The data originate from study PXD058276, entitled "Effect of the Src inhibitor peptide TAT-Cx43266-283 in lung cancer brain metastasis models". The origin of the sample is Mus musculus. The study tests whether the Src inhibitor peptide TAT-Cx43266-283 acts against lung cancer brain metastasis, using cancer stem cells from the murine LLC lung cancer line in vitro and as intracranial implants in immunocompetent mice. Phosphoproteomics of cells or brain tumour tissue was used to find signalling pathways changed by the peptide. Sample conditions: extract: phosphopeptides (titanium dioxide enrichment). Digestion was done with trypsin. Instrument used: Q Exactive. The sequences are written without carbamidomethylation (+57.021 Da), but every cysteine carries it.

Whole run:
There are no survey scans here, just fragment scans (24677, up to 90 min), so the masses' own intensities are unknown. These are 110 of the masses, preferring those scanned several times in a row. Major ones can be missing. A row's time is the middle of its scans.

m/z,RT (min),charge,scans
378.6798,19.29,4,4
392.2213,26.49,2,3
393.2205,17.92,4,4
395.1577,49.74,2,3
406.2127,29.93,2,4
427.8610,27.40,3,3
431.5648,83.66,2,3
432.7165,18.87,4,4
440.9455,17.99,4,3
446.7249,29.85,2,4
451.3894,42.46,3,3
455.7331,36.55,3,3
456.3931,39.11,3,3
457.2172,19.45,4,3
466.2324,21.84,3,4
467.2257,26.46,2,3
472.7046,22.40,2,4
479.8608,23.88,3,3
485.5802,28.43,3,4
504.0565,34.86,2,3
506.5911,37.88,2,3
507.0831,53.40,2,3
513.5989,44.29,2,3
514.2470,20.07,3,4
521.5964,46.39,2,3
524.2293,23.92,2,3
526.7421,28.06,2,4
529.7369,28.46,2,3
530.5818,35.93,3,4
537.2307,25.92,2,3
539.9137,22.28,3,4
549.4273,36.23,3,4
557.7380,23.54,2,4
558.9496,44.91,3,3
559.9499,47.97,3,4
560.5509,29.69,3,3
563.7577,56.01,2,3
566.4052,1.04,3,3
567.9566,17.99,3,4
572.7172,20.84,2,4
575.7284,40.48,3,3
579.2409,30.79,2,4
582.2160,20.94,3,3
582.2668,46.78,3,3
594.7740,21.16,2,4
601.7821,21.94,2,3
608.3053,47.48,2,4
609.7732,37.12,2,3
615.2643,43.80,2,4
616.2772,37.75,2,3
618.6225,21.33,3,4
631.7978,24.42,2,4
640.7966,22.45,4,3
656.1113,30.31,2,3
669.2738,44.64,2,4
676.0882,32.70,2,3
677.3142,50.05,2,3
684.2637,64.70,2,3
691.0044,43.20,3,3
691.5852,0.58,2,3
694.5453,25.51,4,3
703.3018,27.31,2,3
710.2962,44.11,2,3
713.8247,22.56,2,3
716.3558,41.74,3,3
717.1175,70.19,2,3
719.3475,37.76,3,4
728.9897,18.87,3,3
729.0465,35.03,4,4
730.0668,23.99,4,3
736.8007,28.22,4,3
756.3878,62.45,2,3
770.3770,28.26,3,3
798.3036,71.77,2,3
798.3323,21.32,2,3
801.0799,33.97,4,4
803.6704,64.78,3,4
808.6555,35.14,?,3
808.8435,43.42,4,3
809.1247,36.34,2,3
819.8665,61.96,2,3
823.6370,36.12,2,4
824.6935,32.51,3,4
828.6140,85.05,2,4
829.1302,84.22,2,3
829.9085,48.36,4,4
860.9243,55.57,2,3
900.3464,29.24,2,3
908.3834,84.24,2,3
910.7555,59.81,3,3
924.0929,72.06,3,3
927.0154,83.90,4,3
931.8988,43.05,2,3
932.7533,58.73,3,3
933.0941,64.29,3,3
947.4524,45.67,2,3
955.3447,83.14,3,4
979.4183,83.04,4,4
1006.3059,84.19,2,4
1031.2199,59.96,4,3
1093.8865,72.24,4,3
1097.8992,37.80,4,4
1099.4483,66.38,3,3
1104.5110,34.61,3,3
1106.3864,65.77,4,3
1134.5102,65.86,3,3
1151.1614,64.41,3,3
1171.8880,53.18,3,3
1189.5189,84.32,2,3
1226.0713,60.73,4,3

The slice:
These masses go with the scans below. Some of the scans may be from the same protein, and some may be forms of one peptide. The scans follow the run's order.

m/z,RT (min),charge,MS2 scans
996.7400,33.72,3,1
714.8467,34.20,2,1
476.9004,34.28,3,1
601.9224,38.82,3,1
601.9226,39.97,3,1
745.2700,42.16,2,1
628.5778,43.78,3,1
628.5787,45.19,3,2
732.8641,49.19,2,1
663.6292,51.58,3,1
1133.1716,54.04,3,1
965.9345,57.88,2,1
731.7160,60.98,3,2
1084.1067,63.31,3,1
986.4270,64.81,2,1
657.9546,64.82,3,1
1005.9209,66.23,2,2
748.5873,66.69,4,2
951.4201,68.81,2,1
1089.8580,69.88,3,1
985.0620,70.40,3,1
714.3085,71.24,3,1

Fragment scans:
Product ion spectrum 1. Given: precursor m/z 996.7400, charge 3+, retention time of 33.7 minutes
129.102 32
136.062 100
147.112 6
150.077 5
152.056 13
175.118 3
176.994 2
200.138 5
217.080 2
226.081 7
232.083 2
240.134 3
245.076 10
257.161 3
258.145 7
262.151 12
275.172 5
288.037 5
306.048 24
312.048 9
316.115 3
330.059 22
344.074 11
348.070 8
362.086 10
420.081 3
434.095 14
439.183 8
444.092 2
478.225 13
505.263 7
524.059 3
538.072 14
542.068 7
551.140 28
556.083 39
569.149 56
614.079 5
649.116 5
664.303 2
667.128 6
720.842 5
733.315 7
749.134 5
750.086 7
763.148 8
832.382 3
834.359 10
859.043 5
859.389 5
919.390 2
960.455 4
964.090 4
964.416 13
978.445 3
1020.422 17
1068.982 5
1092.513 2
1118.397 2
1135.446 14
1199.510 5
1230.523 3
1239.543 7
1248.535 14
Peak labels:
y_1 +R	175.118
y_2 +S	262.151
y_4 +SE	478.225
y_10	1118.397
b_2 +ED	245.076
b_3 +A	316.115
b_18²⁺	964.416
y_7-H3PO4	733.315
y_8-H3PO4	834.359
y_10-H3PO4	1020.422
y_11-H3PO4	1135.446
y_12-H3PO4	1248.535
y_20-H3PO4²⁺	1068.982
y_23-H3PO4²⁺	1239.543
a_2	217.080
int. PPED	439.183
Possible sequences:
1. EDAPPEDKESESEAKLDGETAS(+79.97)DSESR, 90%
2. EDAPPEDKESESEAKLDGET(+79.97)ASDSESR, 5%
Too few site-determining ions to place the modification firmly.

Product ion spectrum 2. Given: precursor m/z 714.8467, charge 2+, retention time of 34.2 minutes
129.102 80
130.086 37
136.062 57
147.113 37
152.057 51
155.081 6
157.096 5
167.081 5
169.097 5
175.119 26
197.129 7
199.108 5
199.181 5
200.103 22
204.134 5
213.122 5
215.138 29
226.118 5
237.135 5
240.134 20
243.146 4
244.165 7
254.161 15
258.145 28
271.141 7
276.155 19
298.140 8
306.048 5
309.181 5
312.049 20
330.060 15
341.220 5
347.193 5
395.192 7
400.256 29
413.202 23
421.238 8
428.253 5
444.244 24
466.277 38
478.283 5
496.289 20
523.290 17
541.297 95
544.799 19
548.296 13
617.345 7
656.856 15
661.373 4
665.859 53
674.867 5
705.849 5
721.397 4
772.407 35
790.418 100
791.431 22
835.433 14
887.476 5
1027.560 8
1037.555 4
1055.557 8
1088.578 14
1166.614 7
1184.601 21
Peak labels:
y_1 +K	147.113
y_2 +E	276.155
y_3 +A	347.193
y_4 +P	444.244
y_5 +P	541.297
b_4	496.289
b_7 +PGA	721.397
y_1-H2O	129.102
y_1-NH3	130.086
y_2-H2O	258.145
y_5-H2O	523.290
y_9-H3PO4	835.433
y_11-H3PO4	1088.578
y_11-H3PO4²⁺	544.799
b_8-H3PO4	790.418
b_9-H3PO4	887.476
b_11-H3PO4	1055.557
b_12-H3PO4	1184.601
a_2	215.138
precursor-H3PO4²⁺	665.859
int. PG	155.081
int. PA	169.097
int. PGA	226.118
int. PR	254.161
int. PAE	298.140
int. PPAE	395.192
Possible sequences:
1. ELPRPGAS(+79.97)PPAEK, 99%

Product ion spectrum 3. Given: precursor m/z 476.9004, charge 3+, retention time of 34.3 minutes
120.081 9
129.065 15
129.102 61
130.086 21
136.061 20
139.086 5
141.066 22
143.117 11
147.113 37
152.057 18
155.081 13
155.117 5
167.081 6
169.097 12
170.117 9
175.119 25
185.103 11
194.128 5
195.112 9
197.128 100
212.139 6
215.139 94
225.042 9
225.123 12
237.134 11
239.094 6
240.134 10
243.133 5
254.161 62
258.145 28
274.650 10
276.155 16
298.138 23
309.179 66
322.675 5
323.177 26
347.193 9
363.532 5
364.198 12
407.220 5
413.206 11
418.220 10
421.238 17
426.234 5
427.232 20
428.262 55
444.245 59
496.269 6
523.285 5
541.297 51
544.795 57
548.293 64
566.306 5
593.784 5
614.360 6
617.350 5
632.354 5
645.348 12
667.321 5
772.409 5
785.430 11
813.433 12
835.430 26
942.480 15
The same neutral mass as scan 2, at another charge and at about the same time. Recurring here: that scan's y_1, y_2, y_3, y_4 and y_5.
Peak labels:
y_1 +K	147.113
y_2 +E	276.155
y_3 +A	347.193
y_4 +P	444.245
y_5 +P	541.297
y_11²⁺	593.784
b_2 +EL	243.133
y_1-H2O	129.102
y_1-NH3	130.086
y_2-H2O	258.145
y_4-H2O	426.234
y_5-H2O	523.285
y_9-H3PO4	835.430
y_9-H3PO4²⁺	418.220
y_10-H3PO4²⁺	496.269
y_11-H3PO4²⁺	544.795
b_2-H2O	225.123
b_4-NH3²⁺	240.134
b_6-H2O	632.354
a_2	215.139
int. PAE	298.138
Possible sequences:
1. ELPRPGAS(+79.97)PPAEK, 99%

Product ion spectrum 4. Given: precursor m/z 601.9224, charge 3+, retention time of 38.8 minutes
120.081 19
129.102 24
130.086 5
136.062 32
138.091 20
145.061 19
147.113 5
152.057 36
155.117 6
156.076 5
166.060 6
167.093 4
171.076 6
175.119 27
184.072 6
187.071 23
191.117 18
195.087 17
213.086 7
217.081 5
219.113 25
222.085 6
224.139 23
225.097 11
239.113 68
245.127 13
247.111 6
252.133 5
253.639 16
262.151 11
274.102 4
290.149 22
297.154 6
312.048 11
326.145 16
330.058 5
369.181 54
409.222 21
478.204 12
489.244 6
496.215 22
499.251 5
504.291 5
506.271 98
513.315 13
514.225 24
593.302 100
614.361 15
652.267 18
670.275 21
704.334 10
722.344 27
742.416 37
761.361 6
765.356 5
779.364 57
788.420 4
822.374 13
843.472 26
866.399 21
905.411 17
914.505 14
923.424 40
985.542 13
Peak labels:
y_1 +R	175.119
y_2 +S	262.151
y_3 +F	409.222
y_4 +P	506.271
y_4²⁺	253.639
y_5 +S	593.302
y_5²⁺	297.154
y_6 +E	722.344
y_7 +G	779.364
y_8 +S	866.399
y_9 +G	923.424
b_2 +TH	239.113
b_3 +S	326.145
b_5 +TS	514.225
y_2-NH3	245.127
y_4-NH3	489.244
y_6-H2O	704.334
y_7-H2O	761.361
y_9-H2O	905.411
b_5-H2O	496.215
b_7-H3PO4	670.275
int. GS	145.061
int. GE	187.071
int. ES	217.081
int. HS	225.097
int. SGE	274.102
imm F	120.081
Possible sequences:
1. THSTSS(+79.97)SIGSGESPFSR, 55%
2. THSTSSS(+79.97)IGSGESPFSR, 35%
Too few site-determining ions to place the modification firmly.

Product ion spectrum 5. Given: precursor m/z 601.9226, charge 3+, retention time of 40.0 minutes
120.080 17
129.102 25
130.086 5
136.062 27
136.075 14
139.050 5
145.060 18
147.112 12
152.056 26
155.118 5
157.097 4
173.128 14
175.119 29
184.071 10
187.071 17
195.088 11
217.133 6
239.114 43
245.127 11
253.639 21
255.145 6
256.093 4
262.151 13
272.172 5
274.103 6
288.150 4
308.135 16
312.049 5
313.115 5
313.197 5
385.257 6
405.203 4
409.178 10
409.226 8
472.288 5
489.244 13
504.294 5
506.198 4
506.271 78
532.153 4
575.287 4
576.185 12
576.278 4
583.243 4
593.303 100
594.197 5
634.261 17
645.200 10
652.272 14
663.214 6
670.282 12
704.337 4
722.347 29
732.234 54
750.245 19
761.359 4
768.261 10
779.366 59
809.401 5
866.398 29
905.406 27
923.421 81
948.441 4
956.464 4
Peak labels:
y_1 +R	175.119
y_2 +S	262.151
y_4 +PF	506.271
y_4²⁺	253.639
y_5 +S	593.303
y_6 +E	722.347
y_7 +G	779.366
y_8 +S	866.398
y_9 +G	923.421
b_2 +TH	239.114
b_5 +S(+79.97)TS	594.197
b_7 +SS	768.261
y_2-NH3	245.127
y_4-NH3	489.244
y_5-H2O	575.287
y_5-NH3	576.278
y_5-H2O²⁺	288.150
y_6-H2O	704.337
y_7-H2O	761.359
y_9-H2O	905.406
b_3-H3PO4	308.135
b_4-H3PO4	409.178
b_5-H2O	576.185
b_6-H3PO4	583.243
b_6-H2O	663.214
b_7-H3PO4	670.282
b_7-H2O	750.245
int. GS	145.060
int. GE	187.071
int. SGE-H2O	256.093
int. SGE	274.103
imm F	120.080
Possible sequences:
1. THS(+79.97)TSSSIGSGESPFSR, 90%

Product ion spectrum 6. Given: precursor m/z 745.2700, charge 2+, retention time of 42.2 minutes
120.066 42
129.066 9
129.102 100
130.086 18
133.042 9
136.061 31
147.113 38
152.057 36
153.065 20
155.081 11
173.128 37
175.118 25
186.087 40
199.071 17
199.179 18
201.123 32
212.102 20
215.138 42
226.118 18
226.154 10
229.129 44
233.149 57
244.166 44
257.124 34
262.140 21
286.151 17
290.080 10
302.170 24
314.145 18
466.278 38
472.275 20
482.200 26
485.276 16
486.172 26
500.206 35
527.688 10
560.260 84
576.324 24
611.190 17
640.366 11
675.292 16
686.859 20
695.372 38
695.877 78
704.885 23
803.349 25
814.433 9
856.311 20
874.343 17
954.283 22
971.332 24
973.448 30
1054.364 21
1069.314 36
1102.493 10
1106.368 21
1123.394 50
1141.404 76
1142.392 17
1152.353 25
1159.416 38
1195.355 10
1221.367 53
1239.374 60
Peak labels:
y_1 +T	120.066
y_2 +L	233.149
b_2 +AG	129.066
b_3 +G	186.087
b_4 +A	257.124
b_5 +G	314.145
b_7 +GE	500.206
b_11	954.283
b_12 +D	1069.314
y_2-H2O	215.138
y_3-H2O	302.170
b_7-H2O	482.200
b_11-H3PO4	856.311
b_12-H3PO4	971.332
b_13-H2O	1152.353
b_14-H3PO4	1159.416
b_14-H2O	1239.374
a_4	229.129
a_5	286.151
Possible sequences:
1. AGGAGGEGS(+79.97)DDDTSLT, 99%

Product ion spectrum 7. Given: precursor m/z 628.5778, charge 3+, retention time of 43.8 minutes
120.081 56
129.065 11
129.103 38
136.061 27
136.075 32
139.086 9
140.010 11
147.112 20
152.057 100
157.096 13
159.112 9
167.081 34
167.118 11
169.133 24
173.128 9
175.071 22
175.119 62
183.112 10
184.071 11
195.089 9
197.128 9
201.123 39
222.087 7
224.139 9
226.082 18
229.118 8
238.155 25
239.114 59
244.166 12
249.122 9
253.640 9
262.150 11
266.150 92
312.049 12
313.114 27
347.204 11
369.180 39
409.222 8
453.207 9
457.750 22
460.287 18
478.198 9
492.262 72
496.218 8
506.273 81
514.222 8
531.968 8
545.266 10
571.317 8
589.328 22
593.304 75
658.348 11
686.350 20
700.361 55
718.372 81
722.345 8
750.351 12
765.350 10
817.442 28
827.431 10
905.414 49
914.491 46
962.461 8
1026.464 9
Peak labels:
y_1 +R	175.119
y_2 +S	262.150
y_3 +F	409.222
y_4 +P	506.273
y_4²⁺	253.640
y_5 +S	593.304
y_6 +E	722.345
b_2 +TH	239.114
b_5 +STS	514.222
y_9-H3PO4	905.414
y_9-H3PO4²⁺	453.207
b_5-H2O	496.218
imm F	120.081
Possible sequences:
1. THSTSS(+79.97)SIGS(+79.97)GESPFSR, 40%
2. THSTSSS(+79.97)IGS(+79.97)GESPFSR, 25%
3. THSTS(+79.97)SSIGS(+79.97)GESPFSR, 10%
4. THS(+79.97)TSSSIGS(+79.97)GESPFSR, 10%
Too few site-determining ions to place the modification firmly.

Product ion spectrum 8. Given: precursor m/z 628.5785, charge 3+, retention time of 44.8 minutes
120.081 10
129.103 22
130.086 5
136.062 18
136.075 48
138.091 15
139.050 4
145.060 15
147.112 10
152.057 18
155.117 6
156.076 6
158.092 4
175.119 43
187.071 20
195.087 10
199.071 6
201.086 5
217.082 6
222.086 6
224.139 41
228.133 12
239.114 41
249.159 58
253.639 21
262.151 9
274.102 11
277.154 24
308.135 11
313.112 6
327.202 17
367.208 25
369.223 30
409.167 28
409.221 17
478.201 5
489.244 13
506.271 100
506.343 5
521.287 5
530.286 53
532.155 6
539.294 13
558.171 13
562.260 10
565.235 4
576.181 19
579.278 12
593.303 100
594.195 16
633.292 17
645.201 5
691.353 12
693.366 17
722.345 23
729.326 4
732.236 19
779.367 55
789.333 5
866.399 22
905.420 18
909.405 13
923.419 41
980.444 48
Peak labels:
y_1 +R	175.119
y_2 +S	262.151
y_3 +F	409.221
y_4 +P	506.271
y_4²⁺	253.639
y_5 +S	593.303
y_6 +E	722.345
y_7 +G	779.367
y_8 +S	866.399
y_9 +G	923.419
b_2 +TH	239.114
b_5 +S(+79.97)TS	594.195
y_1-NH3	158.092
y_4-NH3	489.244
b_3-H3PO4	308.135
b_5-H2O	576.181
int. GS	145.060
int. GE	187.071
int. ES-H2O	199.071
int. ES	217.082
int. SGE	274.102
imm F	120.081
Possible sequences:
1. THS(+79.97)TSSS(+79.97)IGSGESPFSR, 30%
2. THS(+79.97)TS(+79.97)SSIGSGESPFSR, 20%
3. THS(+79.97)TSS(+79.97)SIGSGESPFSR, 20%
4. THS(+79.97)T(+79.97)SSSIGSGESPFSR, 10%
Too few site-determining ions to place the modification firmly.
Another precursor seems to contribute: YLAEFATGNDR [z=2] - b_2 277.154, y_5 562.260, y_6 633.292, y_8 909.405, y_9 980.444

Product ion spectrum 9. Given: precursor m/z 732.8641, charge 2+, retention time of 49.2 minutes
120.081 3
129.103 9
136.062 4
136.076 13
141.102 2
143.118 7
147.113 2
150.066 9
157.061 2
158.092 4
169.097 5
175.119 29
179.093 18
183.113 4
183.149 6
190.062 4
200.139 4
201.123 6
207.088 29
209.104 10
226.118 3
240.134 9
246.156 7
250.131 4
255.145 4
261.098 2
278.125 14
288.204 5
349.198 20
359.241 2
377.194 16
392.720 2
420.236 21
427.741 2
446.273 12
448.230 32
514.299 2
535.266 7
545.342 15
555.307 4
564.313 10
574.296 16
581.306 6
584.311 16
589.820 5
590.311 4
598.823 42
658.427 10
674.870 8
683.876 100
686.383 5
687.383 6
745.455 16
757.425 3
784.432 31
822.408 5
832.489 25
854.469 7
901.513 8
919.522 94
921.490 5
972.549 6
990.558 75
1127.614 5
Peak labels:
y_1 +R	175.119
y_2 +A	246.156
y_3 +L	359.241
y_4 +S	446.273
y_5 +V	545.342
y_6 +I	658.427
y_7 +S	745.455
y_8 +S	832.489
y_9 +S	919.522
y_10 +A	990.558
y_11 +H	1127.614
y_11²⁺	564.313
y_1-NH3	158.092
y_9-H2O	901.513
y_10-H2O	972.549
y_11-H2O²⁺	555.307
y_12-H3PO4²⁺	598.823
b_3-H3PO4	240.134
b_4-H3PO4	377.194
b_5-H3PO4	448.230
b_6-H3PO4	535.266
b_9-H3PO4	822.408
a_2	143.118
precursor-H3PO4²⁺	683.876
int. SI-H2O	183.113
int. SI	201.123
int. HA	209.104
Possible sequences:
1. GIS(+79.97)HASSSIVSLAR, 99%

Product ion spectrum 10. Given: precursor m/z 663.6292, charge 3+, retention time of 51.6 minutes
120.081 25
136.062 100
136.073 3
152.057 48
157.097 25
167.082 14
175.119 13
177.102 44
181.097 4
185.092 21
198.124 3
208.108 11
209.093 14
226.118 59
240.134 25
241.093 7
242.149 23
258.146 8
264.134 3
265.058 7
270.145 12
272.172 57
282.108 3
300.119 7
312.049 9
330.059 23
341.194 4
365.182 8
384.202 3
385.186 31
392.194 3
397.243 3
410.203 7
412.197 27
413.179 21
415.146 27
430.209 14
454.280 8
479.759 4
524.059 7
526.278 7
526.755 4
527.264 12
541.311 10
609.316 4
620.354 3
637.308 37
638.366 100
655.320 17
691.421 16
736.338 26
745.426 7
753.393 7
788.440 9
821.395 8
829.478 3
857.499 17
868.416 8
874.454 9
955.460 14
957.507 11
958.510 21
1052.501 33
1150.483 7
Peak labels:
y_1 +R	175.119
y_2 +P	272.172
y_6	736.338
y_10	1150.483
b_2 +QP	226.118
b_4 +GF	430.209
b_5 +P	527.264
b_6 +Q	655.320
y_3-H3PO4	341.194
y_4-H3PO4	454.280
y_5-H3PO4	541.311
y_6-H3PO4	638.366
y_7-H3PO4	753.393
y_8-H3PO4	868.416
y_9-H3PO4	955.460
y_10-H3PO4	1052.501
y_10-H3PO4²⁺	526.755
b_2-H2O	208.108
b_2-NH3	209.093
b_4-H2O	412.197
b_4-NH3	413.179
b_6-H2O	637.308
b_8-H2O	821.395
a_2	198.124
int. PS-CO	157.097
int. PS-H2O	167.082
int. PS	185.092
int. S(+79.97)P	265.058
int. PSD-H2O	282.108
int. PSD	300.119
int. PQPS	410.203
int. PSDD	415.146
imm F	120.081
Possible sequences:
1. QPGFPQPSPSDDPSLS(+79.97)PR, 98%

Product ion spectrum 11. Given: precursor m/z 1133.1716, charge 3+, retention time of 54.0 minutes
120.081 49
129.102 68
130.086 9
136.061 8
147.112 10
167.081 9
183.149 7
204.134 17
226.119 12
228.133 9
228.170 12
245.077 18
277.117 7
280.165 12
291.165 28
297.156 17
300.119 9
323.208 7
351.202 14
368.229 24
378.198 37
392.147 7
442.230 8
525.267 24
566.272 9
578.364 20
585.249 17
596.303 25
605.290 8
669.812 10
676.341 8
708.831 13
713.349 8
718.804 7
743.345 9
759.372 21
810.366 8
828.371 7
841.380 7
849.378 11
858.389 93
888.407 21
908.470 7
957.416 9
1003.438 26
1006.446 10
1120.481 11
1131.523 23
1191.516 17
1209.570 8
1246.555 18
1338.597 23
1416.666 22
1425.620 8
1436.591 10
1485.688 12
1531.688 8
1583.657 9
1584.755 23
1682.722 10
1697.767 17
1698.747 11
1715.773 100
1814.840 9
Peak labels:
y_1 +K	147.112
y_2 +G	204.134
y_3 +S	291.165
y_4 +S	378.198
y_5 +F	525.267
y_6 +A	596.303
y_7 +Y	759.372
y_8 +E	888.407
y_9 +D	1003.438
y_10 +K	1131.523
y_10²⁺	566.272
y_11 +D	1246.555
y_13 +GL	1416.666
y_13²⁺	708.831
y_14 +D	1531.688
y_16 +PS	1715.773
y_16²⁺	858.389
y_17 +V	1814.840
b_2 +VK	228.170
b_6	676.341
b_13	1436.591
b_13²⁺	718.804
b_14 +F	1583.657
b_15 +V	1682.722
y_1-H2O	129.102
y_1-NH3	130.086
y_16-H2O	1697.767
y_16-NH3	1698.747
y_16-H2O²⁺	849.378
b_4-H3PO4	368.229
b_6-H3PO4	578.364
b_12-H3PO4	1209.570
b_12-H3PO4²⁺	605.290
b_13-H3PO4²⁺	669.812
b_14-H3PO4	1485.688
b_14-H3PO4²⁺	743.345
b_15-H3PO4	1584.755
int. ED	245.077
int. EF	277.117
int. PSD	300.119
int. DEF	392.147
int. PSDGLD	585.249
imm F	120.081
Possible sequences:
1. VKAS(+79.97)PITNDGEDEFVPSDGLDKDEYAFSSGK, 99%

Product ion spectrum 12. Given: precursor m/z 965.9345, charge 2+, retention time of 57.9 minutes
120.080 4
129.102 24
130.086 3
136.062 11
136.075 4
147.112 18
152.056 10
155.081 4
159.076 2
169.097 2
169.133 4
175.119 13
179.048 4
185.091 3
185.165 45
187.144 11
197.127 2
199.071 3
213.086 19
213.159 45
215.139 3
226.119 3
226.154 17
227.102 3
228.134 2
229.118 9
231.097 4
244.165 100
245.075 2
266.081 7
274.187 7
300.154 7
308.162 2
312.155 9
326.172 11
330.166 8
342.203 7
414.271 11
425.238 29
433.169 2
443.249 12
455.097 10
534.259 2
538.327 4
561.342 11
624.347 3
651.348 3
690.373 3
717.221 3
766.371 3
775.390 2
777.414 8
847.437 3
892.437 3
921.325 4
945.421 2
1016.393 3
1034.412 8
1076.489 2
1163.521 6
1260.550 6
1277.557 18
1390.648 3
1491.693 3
Peak labels:
y_1 +K	147.112
y_2 +P	244.165
y_4 +GI	414.271
y_5 +F	561.342
y_6 +E	690.373
y_7 +S	777.414
y_8 +D	892.437
b_2 +IV	213.159
b_3 +E	342.203
b_4 +T	443.249
y_1-H2O	129.102
y_1-NH3	130.086
y_2-H2O	226.154
y_10-H3PO4	1076.489
y_11-H3PO4	1163.521
y_12-H3PO4	1277.557
y_13-H3PO4	1390.648
y_14-H3PO4	1491.693
b_4-H2O	425.238
b_5-H2O	538.327
a_2	185.165
int. TI-CO	187.144
int. TI-H2O	197.127
int. ET-H2O	213.086
int. TI	215.139
int. IN	228.134
int. VE	229.118
int. ET	231.097
int. VET-H2O	312.155
int. VET	330.166
imm F	120.080
Possible sequences:
1. IVETINSDS(+79.97)DSEFGIPK, 50%
2. IVETINS(+79.97)DSDSEFGIPK, 50%
Too few site-determining ions to place the modification firmly.

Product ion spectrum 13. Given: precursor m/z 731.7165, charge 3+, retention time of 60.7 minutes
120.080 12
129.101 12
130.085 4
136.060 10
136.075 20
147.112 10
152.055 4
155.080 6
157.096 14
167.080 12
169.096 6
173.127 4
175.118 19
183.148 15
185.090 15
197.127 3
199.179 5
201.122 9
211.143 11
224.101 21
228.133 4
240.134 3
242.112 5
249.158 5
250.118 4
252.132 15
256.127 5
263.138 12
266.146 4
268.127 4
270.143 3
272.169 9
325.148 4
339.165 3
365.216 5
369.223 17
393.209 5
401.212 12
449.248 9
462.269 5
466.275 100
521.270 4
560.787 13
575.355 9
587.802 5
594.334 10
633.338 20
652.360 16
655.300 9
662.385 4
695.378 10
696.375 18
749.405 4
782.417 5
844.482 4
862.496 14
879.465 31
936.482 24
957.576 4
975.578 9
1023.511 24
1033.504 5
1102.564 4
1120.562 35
Peak labels: no ion series assigned
Possible sequences: unassigned

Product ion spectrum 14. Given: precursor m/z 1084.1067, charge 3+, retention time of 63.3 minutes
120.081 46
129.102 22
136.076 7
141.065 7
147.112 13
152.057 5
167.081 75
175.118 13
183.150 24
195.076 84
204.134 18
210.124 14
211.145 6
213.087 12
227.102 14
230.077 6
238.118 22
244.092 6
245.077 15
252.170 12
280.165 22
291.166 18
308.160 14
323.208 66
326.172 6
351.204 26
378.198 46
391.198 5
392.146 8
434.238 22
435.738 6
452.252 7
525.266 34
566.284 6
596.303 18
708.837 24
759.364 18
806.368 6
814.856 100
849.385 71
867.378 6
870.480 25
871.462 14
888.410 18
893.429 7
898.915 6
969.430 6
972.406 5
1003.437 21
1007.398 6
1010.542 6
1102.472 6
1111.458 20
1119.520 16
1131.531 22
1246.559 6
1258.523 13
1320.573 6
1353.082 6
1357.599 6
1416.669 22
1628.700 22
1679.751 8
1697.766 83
Compared with scan 11, this peptide measures about 147.19 Da lighter. The peaks in common include that scan's y_6, y_7, y_8, y_9, y_10, y_11, y_13 and y_13²⁺.
Peak labels:
y_1 +K	147.112
y_2 +G	204.134
y_3 +S	291.166
y_4 +S	378.198
y_5 +F	525.266
y_6 +A	596.303
y_7 +Y	759.364
y_8 +E	888.410
y_9 +D	1003.437
y_10 +K	1131.531
y_11 +D	1246.559
y_13 +GL	1416.669
y_13²⁺	708.837
y_26³⁺	972.406
y_1-H2O	129.102
y_16-H3PO4	1697.766
y_16-H3PO4²⁺	849.385
y_17-H3PO4²⁺	898.915
b_2-H3PO4	141.065
b_3-H3PO4	238.118
b_4-H3PO4	351.204
b_5-H3PO4	452.252
b_9-H3PO4	867.378
b_11-H3PO4	1111.458
b_12-H3PO4	1258.523
b_13-H3PO4	1357.599
int. PI-CO	183.150
int. PI	211.145
int. ND	230.077
int. ED	245.077
int. DEF	392.146
imm F	120.081
imm Y	136.076
Possible sequences:
1. AS(+79.97)PITNDGEDEFVPS(+79.97)DGLDKDEYAFSSGK, 95%

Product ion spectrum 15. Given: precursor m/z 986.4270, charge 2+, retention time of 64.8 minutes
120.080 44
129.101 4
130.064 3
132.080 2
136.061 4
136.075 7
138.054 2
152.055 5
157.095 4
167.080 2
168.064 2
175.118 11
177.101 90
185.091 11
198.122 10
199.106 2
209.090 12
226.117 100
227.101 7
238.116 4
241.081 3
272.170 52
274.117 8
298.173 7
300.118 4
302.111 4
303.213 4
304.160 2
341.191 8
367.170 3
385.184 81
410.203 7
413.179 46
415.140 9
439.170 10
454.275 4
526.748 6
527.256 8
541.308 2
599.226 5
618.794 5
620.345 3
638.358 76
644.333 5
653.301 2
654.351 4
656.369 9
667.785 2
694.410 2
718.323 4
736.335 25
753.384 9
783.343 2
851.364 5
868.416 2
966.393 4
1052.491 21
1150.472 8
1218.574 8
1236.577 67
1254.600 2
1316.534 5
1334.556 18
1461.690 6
Compared with scan 10, this peptide measures about 17.03 Da lighter. Recurring here: scan 10's y_1, y_2, y_6 and y_10. Shifted by that mass: scan 10's b_2 to 209.090, b_4 to 413.179.
Peak labels:
y_1 +R	175.118
y_2 +P	272.170
y_3 +S(+79.97)	439.170
y_6 +PSL	736.335
y_7 +D	851.364
y_8 +D	966.393
y_10 +PS	1150.472
y_12 +PS	1334.556
y_12²⁺	667.785
b_2 +(-17.03)-QP	209.090
b_4 +GF	413.179
y_3-H3PO4	341.191
y_4-H3PO4	454.275
y_5-H3PO4	541.308
y_6-H3PO4	638.358
y_7-H3PO4	753.384
y_8-H3PO4	868.416
y_10-H3PO4	1052.491
y_10-H3PO4²⁺	526.748
y_12-H3PO4	1236.577
y_12-H3PO4²⁺	618.794
y_14-H3PO4	1461.690
b_7-NH3	718.323
b_13-NH3	1316.534
a_3	238.116
a_4	385.184
int. PS-CO	157.095
int. PS-H2O	167.080
int. PS	185.091
int. PQ-CO	198.122
int. PQ	226.117
int. PSL	298.173
int. PSD	300.118
int. PQPS	410.203
int. PGFPQ	527.256
int. PSPSDD	599.226
imm F	120.080
Possible sequences:
1. (-17.03)-QPGFPQPSPSDDPSLS(+79.97)PR, 99%

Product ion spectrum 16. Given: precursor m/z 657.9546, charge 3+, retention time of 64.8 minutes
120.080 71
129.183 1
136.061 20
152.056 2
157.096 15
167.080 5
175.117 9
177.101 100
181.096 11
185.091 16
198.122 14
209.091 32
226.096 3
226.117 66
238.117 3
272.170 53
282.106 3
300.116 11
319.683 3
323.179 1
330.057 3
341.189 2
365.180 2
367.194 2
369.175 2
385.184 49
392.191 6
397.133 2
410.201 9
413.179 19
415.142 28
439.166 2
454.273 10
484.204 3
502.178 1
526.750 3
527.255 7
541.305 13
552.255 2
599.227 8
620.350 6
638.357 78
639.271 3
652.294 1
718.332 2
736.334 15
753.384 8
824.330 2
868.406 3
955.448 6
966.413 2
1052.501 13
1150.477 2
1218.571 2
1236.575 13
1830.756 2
Same neutral mass as scan 15, in a different charge state and at about the same time. The peaks in common include scan 15's b_2, b_4, y_1, y_2, y_3, y_6 and y_10.
Peak labels:
y_1 +R	175.117
y_2 +P	272.170
y_3 +S(+79.97)	439.166
y_4 +L	552.255
y_6 +PS	736.334
y_10	1150.477
b_2 +(-17.03)-QP	209.091
b_4 +GF	413.179
y_3-H3PO4	341.189
y_4-H3PO4	454.273
y_5-H3PO4	541.305
y_6-H3PO4	638.357
y_6-H2O	718.332
y_6-H3PO4²⁺	319.683
y_7-H3PO4	753.384
y_8-H3PO4	868.406
y_9-H3PO4	955.448
y_10-H3PO4	1052.501
y_10-H3PO4²⁺	526.750
y_12-H3PO4	1236.575
a_2	181.096
a_3	238.117
a_4	385.184
int. PS-CO	157.096
int. PS-H2O	167.080
int. PS	185.091
int. PQ-CO	198.122
int. PQ	226.117
int. PSD-H2O	282.106
int. PSD	300.116
int. PSPS	369.175
int. PQPS	410.201
int. PSDD	415.142
int. PGFPQ	527.255
int. PSPSDD	599.227
imm F	120.080
Possible sequences:
1. (-17.03)-QPGFPQPSPSDDPSLS(+79.97)PR, 99%

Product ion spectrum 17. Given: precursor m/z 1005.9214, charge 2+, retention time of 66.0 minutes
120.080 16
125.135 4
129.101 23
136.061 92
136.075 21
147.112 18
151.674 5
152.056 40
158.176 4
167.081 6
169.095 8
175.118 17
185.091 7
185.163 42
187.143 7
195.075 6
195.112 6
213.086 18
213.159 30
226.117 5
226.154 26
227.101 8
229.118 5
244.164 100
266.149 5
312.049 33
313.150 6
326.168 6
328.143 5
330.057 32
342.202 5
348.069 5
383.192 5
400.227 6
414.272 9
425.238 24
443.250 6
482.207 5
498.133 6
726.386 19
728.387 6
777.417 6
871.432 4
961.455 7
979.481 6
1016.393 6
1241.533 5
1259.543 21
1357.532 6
Peak labels:
y_1 +K	147.112
y_2 +P	244.164
y_4 +GI	414.272
y_7 +SEF	777.417
b_2 +IV	213.159
b_3 +E	342.202
b_4 +T	443.250
y_1-H2O	129.101
y_2-H2O	226.154
y_9-H3PO4	961.455
y_12-H3PO4	1357.532
b_4-H2O	425.238
a_2	185.163
imm F	120.080
Possible sequences:
1. IVETINS(+79.97)DS(+79.97)DSEFGIPK, 85%
2. IVETINS(+79.97)DSDS(+79.97)EFGIPK, 10%
Too few site-determining ions to place the modification firmly.

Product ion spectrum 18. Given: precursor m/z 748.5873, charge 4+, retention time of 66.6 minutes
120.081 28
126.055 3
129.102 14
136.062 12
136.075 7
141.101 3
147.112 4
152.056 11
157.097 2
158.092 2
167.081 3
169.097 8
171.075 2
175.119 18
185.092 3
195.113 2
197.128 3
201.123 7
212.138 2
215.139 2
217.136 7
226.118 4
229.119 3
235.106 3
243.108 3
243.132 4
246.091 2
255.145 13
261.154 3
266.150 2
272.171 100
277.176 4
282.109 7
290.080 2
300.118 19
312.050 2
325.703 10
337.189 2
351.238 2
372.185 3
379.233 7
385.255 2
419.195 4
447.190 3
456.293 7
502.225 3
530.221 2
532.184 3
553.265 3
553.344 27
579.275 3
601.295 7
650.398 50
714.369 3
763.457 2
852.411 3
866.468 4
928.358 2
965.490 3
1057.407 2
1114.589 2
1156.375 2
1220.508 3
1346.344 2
Peak labels:
y_1 +R	175.119
y_2 +P	272.171
y_3 +L	385.255
y_4 +A	456.293
y_5 +P	553.344
y_5²⁺	277.176
y_6 +P	650.398
y_6²⁺	325.703
y_8 +SE	866.468
y_10 +FT	1114.589
b_5	579.275
y_1-NH3	158.092
y_2-NH3	255.145
b_2-H2O	212.138
b_11-H3PO4	1220.508
int. PA-CO	141.101
int. PS-CO	157.097
int. PS-H2O	167.081
int. PA	169.097
int. PS	185.092
int. PP	195.113
int. DI-CO	201.123
int. DI	229.119
int. SF	235.106
int. PPA	266.150
int. PSD-H2O	282.109
int. PSD	300.118
int. PPAL	379.233
int. FPSD	447.190
imm F	120.081
Possible sequences:
1. KTSFDQDS(+79.97)DVDIFPSDFTSEPPALPR, 65%
2. KTSFDQDSDVDIFPS(+79.97)DFTSEPPALPR, 20%
Too few site-determining ions to place the modification firmly.

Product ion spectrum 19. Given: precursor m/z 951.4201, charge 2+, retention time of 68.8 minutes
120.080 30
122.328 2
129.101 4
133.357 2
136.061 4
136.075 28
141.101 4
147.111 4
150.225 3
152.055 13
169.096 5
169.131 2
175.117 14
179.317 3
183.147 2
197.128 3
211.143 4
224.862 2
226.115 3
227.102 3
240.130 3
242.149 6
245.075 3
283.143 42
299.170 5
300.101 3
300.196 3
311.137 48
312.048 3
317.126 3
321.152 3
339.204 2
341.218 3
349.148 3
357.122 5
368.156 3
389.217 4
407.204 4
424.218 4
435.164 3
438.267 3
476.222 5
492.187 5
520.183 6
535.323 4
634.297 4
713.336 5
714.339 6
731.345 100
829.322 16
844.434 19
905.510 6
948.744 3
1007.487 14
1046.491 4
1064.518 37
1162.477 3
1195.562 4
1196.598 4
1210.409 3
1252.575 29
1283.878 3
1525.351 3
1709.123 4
Peak labels:
y_1 +R	175.117
y_3 +MT	407.204
y_7	829.322
y_10 +GYI	1162.477
b_2 +YF	311.137
b_3 +L	424.218
y_4-H3PO4	476.222
y_6-H3PO4	634.297
y_7-H3PO4	731.345
y_8-H3PO4	844.434
y_9-H3PO4	1007.487
y_10-H3PO4	1064.518
y_11-H3PO4	1195.562
y_12-H3PO4	1252.575
a_2	283.143
int. IP-CO	183.147
int. IP	211.143
int. LQ	242.149
int. LQG	299.170
int. QGM	317.126
int. FLQ	389.217
imm F	120.080
imm Y	136.075
Possible sequences:
1. YFLQGMGYIPSAS(+79.97)MTR, 85%
2. YFLQGMGYIPS(+79.97)ASMTR, 10%
Too few site-determining ions to place the modification firmly.

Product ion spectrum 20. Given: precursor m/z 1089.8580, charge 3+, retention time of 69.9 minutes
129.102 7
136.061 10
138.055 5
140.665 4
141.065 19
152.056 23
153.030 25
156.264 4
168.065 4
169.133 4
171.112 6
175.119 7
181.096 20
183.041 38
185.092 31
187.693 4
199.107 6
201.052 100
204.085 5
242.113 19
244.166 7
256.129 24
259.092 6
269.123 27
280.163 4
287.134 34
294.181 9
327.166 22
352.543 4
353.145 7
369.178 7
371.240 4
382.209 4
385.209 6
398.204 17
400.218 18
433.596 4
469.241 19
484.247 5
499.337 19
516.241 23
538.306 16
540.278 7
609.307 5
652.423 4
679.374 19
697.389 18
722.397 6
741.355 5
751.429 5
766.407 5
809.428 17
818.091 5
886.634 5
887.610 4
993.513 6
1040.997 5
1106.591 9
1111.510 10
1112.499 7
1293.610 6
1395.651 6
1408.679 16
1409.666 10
Peak labels: no ion series assigned
Possible sequences: unassigned

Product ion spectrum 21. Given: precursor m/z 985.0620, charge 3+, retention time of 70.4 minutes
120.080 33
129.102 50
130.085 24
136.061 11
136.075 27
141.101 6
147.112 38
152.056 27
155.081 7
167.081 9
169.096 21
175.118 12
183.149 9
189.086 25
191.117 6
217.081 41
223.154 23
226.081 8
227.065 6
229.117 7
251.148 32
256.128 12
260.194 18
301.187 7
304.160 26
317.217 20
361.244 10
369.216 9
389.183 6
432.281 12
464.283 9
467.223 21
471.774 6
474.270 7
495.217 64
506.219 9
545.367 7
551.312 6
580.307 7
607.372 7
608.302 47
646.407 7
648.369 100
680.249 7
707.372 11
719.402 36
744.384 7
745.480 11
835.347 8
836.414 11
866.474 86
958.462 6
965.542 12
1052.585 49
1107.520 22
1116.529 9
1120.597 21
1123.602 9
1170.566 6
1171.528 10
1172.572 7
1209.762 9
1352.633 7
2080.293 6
Peak labels:
y_1 +K	147.112
y_2 +L	260.194
y_3 +G	317.217
y_4 +F	464.283
y_5 +S	551.312
y_6 +P	648.369
y_7 +A	719.402
y_8 +F	866.474
y_9 +V	965.542
y_10 +S	1052.585
y_11 +A	1123.602
b_2 +SE	217.081
y_1-H2O	129.102
y_1-NH3	130.085
y_9-H2O²⁺	474.270
a_2	189.086
int. AP-CO	141.101
int. AP	169.096
int. APS	256.128
int. PSFG	389.183
imm F	120.080
Possible sequences:
1. SEDDS(+79.97)AKFDS(+79.97)NEEDTASVFAPSFGLK, 65%
2. SEDDS(+79.97)AKFDSNEEDT(+79.97)ASVFAPSFGLK, 15%
3. SEDDSAKFDS(+79.97)NEEDT(+79.97)ASVFAPSFGLK, 5%
Too few site-determining ions to place the modification firmly.

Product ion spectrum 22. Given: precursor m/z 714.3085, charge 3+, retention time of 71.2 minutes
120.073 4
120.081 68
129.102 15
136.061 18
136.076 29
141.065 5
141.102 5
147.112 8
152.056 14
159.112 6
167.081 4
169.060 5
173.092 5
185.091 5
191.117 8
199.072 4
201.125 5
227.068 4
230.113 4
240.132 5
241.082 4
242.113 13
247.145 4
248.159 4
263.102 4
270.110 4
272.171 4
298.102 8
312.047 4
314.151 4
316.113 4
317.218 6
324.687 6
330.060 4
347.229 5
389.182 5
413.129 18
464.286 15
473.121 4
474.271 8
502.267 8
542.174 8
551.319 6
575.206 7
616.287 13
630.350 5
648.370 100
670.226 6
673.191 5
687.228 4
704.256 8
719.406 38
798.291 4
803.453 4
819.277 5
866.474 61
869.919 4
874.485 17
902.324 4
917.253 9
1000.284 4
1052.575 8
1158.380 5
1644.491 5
Peak labels:
y_1 +K	147.112
y_3 +GL	317.218
y_3²⁺	159.112
y_4 +F	464.286
y_5 +S	551.319
y_6 +P	648.370
y_6²⁺	324.687
y_7 +A	719.406
y_8 +F	866.474
y_10 +SV	1052.575
b_2 +FD	263.102
b_5 +S(+79.97)NE	673.191
b_7 +ED	917.253
y_1-H2O	129.102
y_9-H2O²⁺	474.271
b_5-H3PO4	575.206
b_6-H3PO4	704.256
b_7-H3PO4	819.277
b_8-H2O	1000.284
int. PS-H2O	167.081
int. TA	173.092
int. PS	185.091
int. VF	247.145
int. PSFG	389.182
int. PSFGL	502.267
imm F	120.081
Possible sequences:
1. FDS(+79.97)NEEDTASVFAPSFGLK, 99%

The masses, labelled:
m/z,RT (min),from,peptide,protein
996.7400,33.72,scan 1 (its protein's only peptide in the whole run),EDAPPEDKESESEAKLDGETAS(+79.97)DSESR (site uncertain),Cds2 (rests on one peptide)
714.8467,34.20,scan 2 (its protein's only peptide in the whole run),ELPRPGAS(+79.97)PPAEK,Gch1 (rests on one peptide)
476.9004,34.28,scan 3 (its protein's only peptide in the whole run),ELPRPGAS(+79.97)PPAEK,Gch1 (rests on one peptide)
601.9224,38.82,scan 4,THSTSS(+79.97)SIGSGESPFSR (site uncertain),Ndrg3
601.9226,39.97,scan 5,THS(+79.97)TSSSIGSGESPFSR,Ndrg3
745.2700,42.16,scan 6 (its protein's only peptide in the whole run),AGGAGGEGS(+79.97)DDDTSLT,Stard10 (rests on one peptide)
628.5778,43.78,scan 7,THSTSS(+79.97)SIGS(+79.97)GESPFSR (site uncertain),Ndrg3
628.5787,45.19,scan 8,THS(+79.97)TSSS(+79.97)IGSGESPFSR (only a guess),"Ndrg3, if the peptide is right"
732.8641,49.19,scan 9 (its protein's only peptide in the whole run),GIS(+79.97)HASSSIVSLAR,Otud7b (rests on one peptide)
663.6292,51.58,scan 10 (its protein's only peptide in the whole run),QPGFPQPSPSDDPSLS(+79.97)PR,Ppp1r14a (rests on one peptide)
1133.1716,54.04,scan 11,VKAS(+79.97)PITNDGEDEFVPSDGLDKDEYAFSSGK,Top2b
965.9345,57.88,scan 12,IVETINSDS(+79.97)DSEFGIPK (site uncertain),Top2b
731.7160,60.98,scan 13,not assigned,-
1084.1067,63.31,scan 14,AS(+79.97)PITNDGEDEFVPS(+79.97)DGLDKDEYAFSSGK,Top2b
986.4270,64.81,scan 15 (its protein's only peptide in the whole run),(-17.03)-QPGFPQPSPSDDPSLS(+79.97)PR,Ppp1r14a (rests on one peptide)
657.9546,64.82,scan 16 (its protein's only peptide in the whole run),(-17.03)-QPGFPQPSPSDDPSLS(+79.97)PR,Ppp1r14a (rests on one peptide)
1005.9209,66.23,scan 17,IVETINS(+79.97)DS(+79.97)DSEFGIPK (site uncertain),Top2b
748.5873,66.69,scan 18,KTSFDQDS(+79.97)DVDIFPSDFTSEPPALPR (uncertain),"Top2b, if the peptide is right"
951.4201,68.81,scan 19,YFLQGMGYIPSAS(+79.97)MTR (site uncertain),Ndrg3
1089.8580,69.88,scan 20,not assigned,-
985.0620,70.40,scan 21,SEDDS(+79.97)AKFDS(+79.97)NEEDTASVFAPSFGLK (site uncertain),Top2b
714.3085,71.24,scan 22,FDS(+79.97)NEEDTASVFAPSFGLK,Top2b

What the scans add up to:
- Scans 4, 5, 7 and 19: 2 peptides of Protein NDRG3 (Ndrg3, Q9QYF9). These scans cover residues 308-323 and 329-345 of its 375 residues. Scan 8 may belong here too.
- Scans 11, 12, 14, 17, 21 and 22: 5 peptides of DNA topoisomerase 2-beta (Top2b, Q64511). These scans cover residues 1384-1414, 1444-1469 and 1503-1519 of its 1612 residues. Scan 18 may belong here too.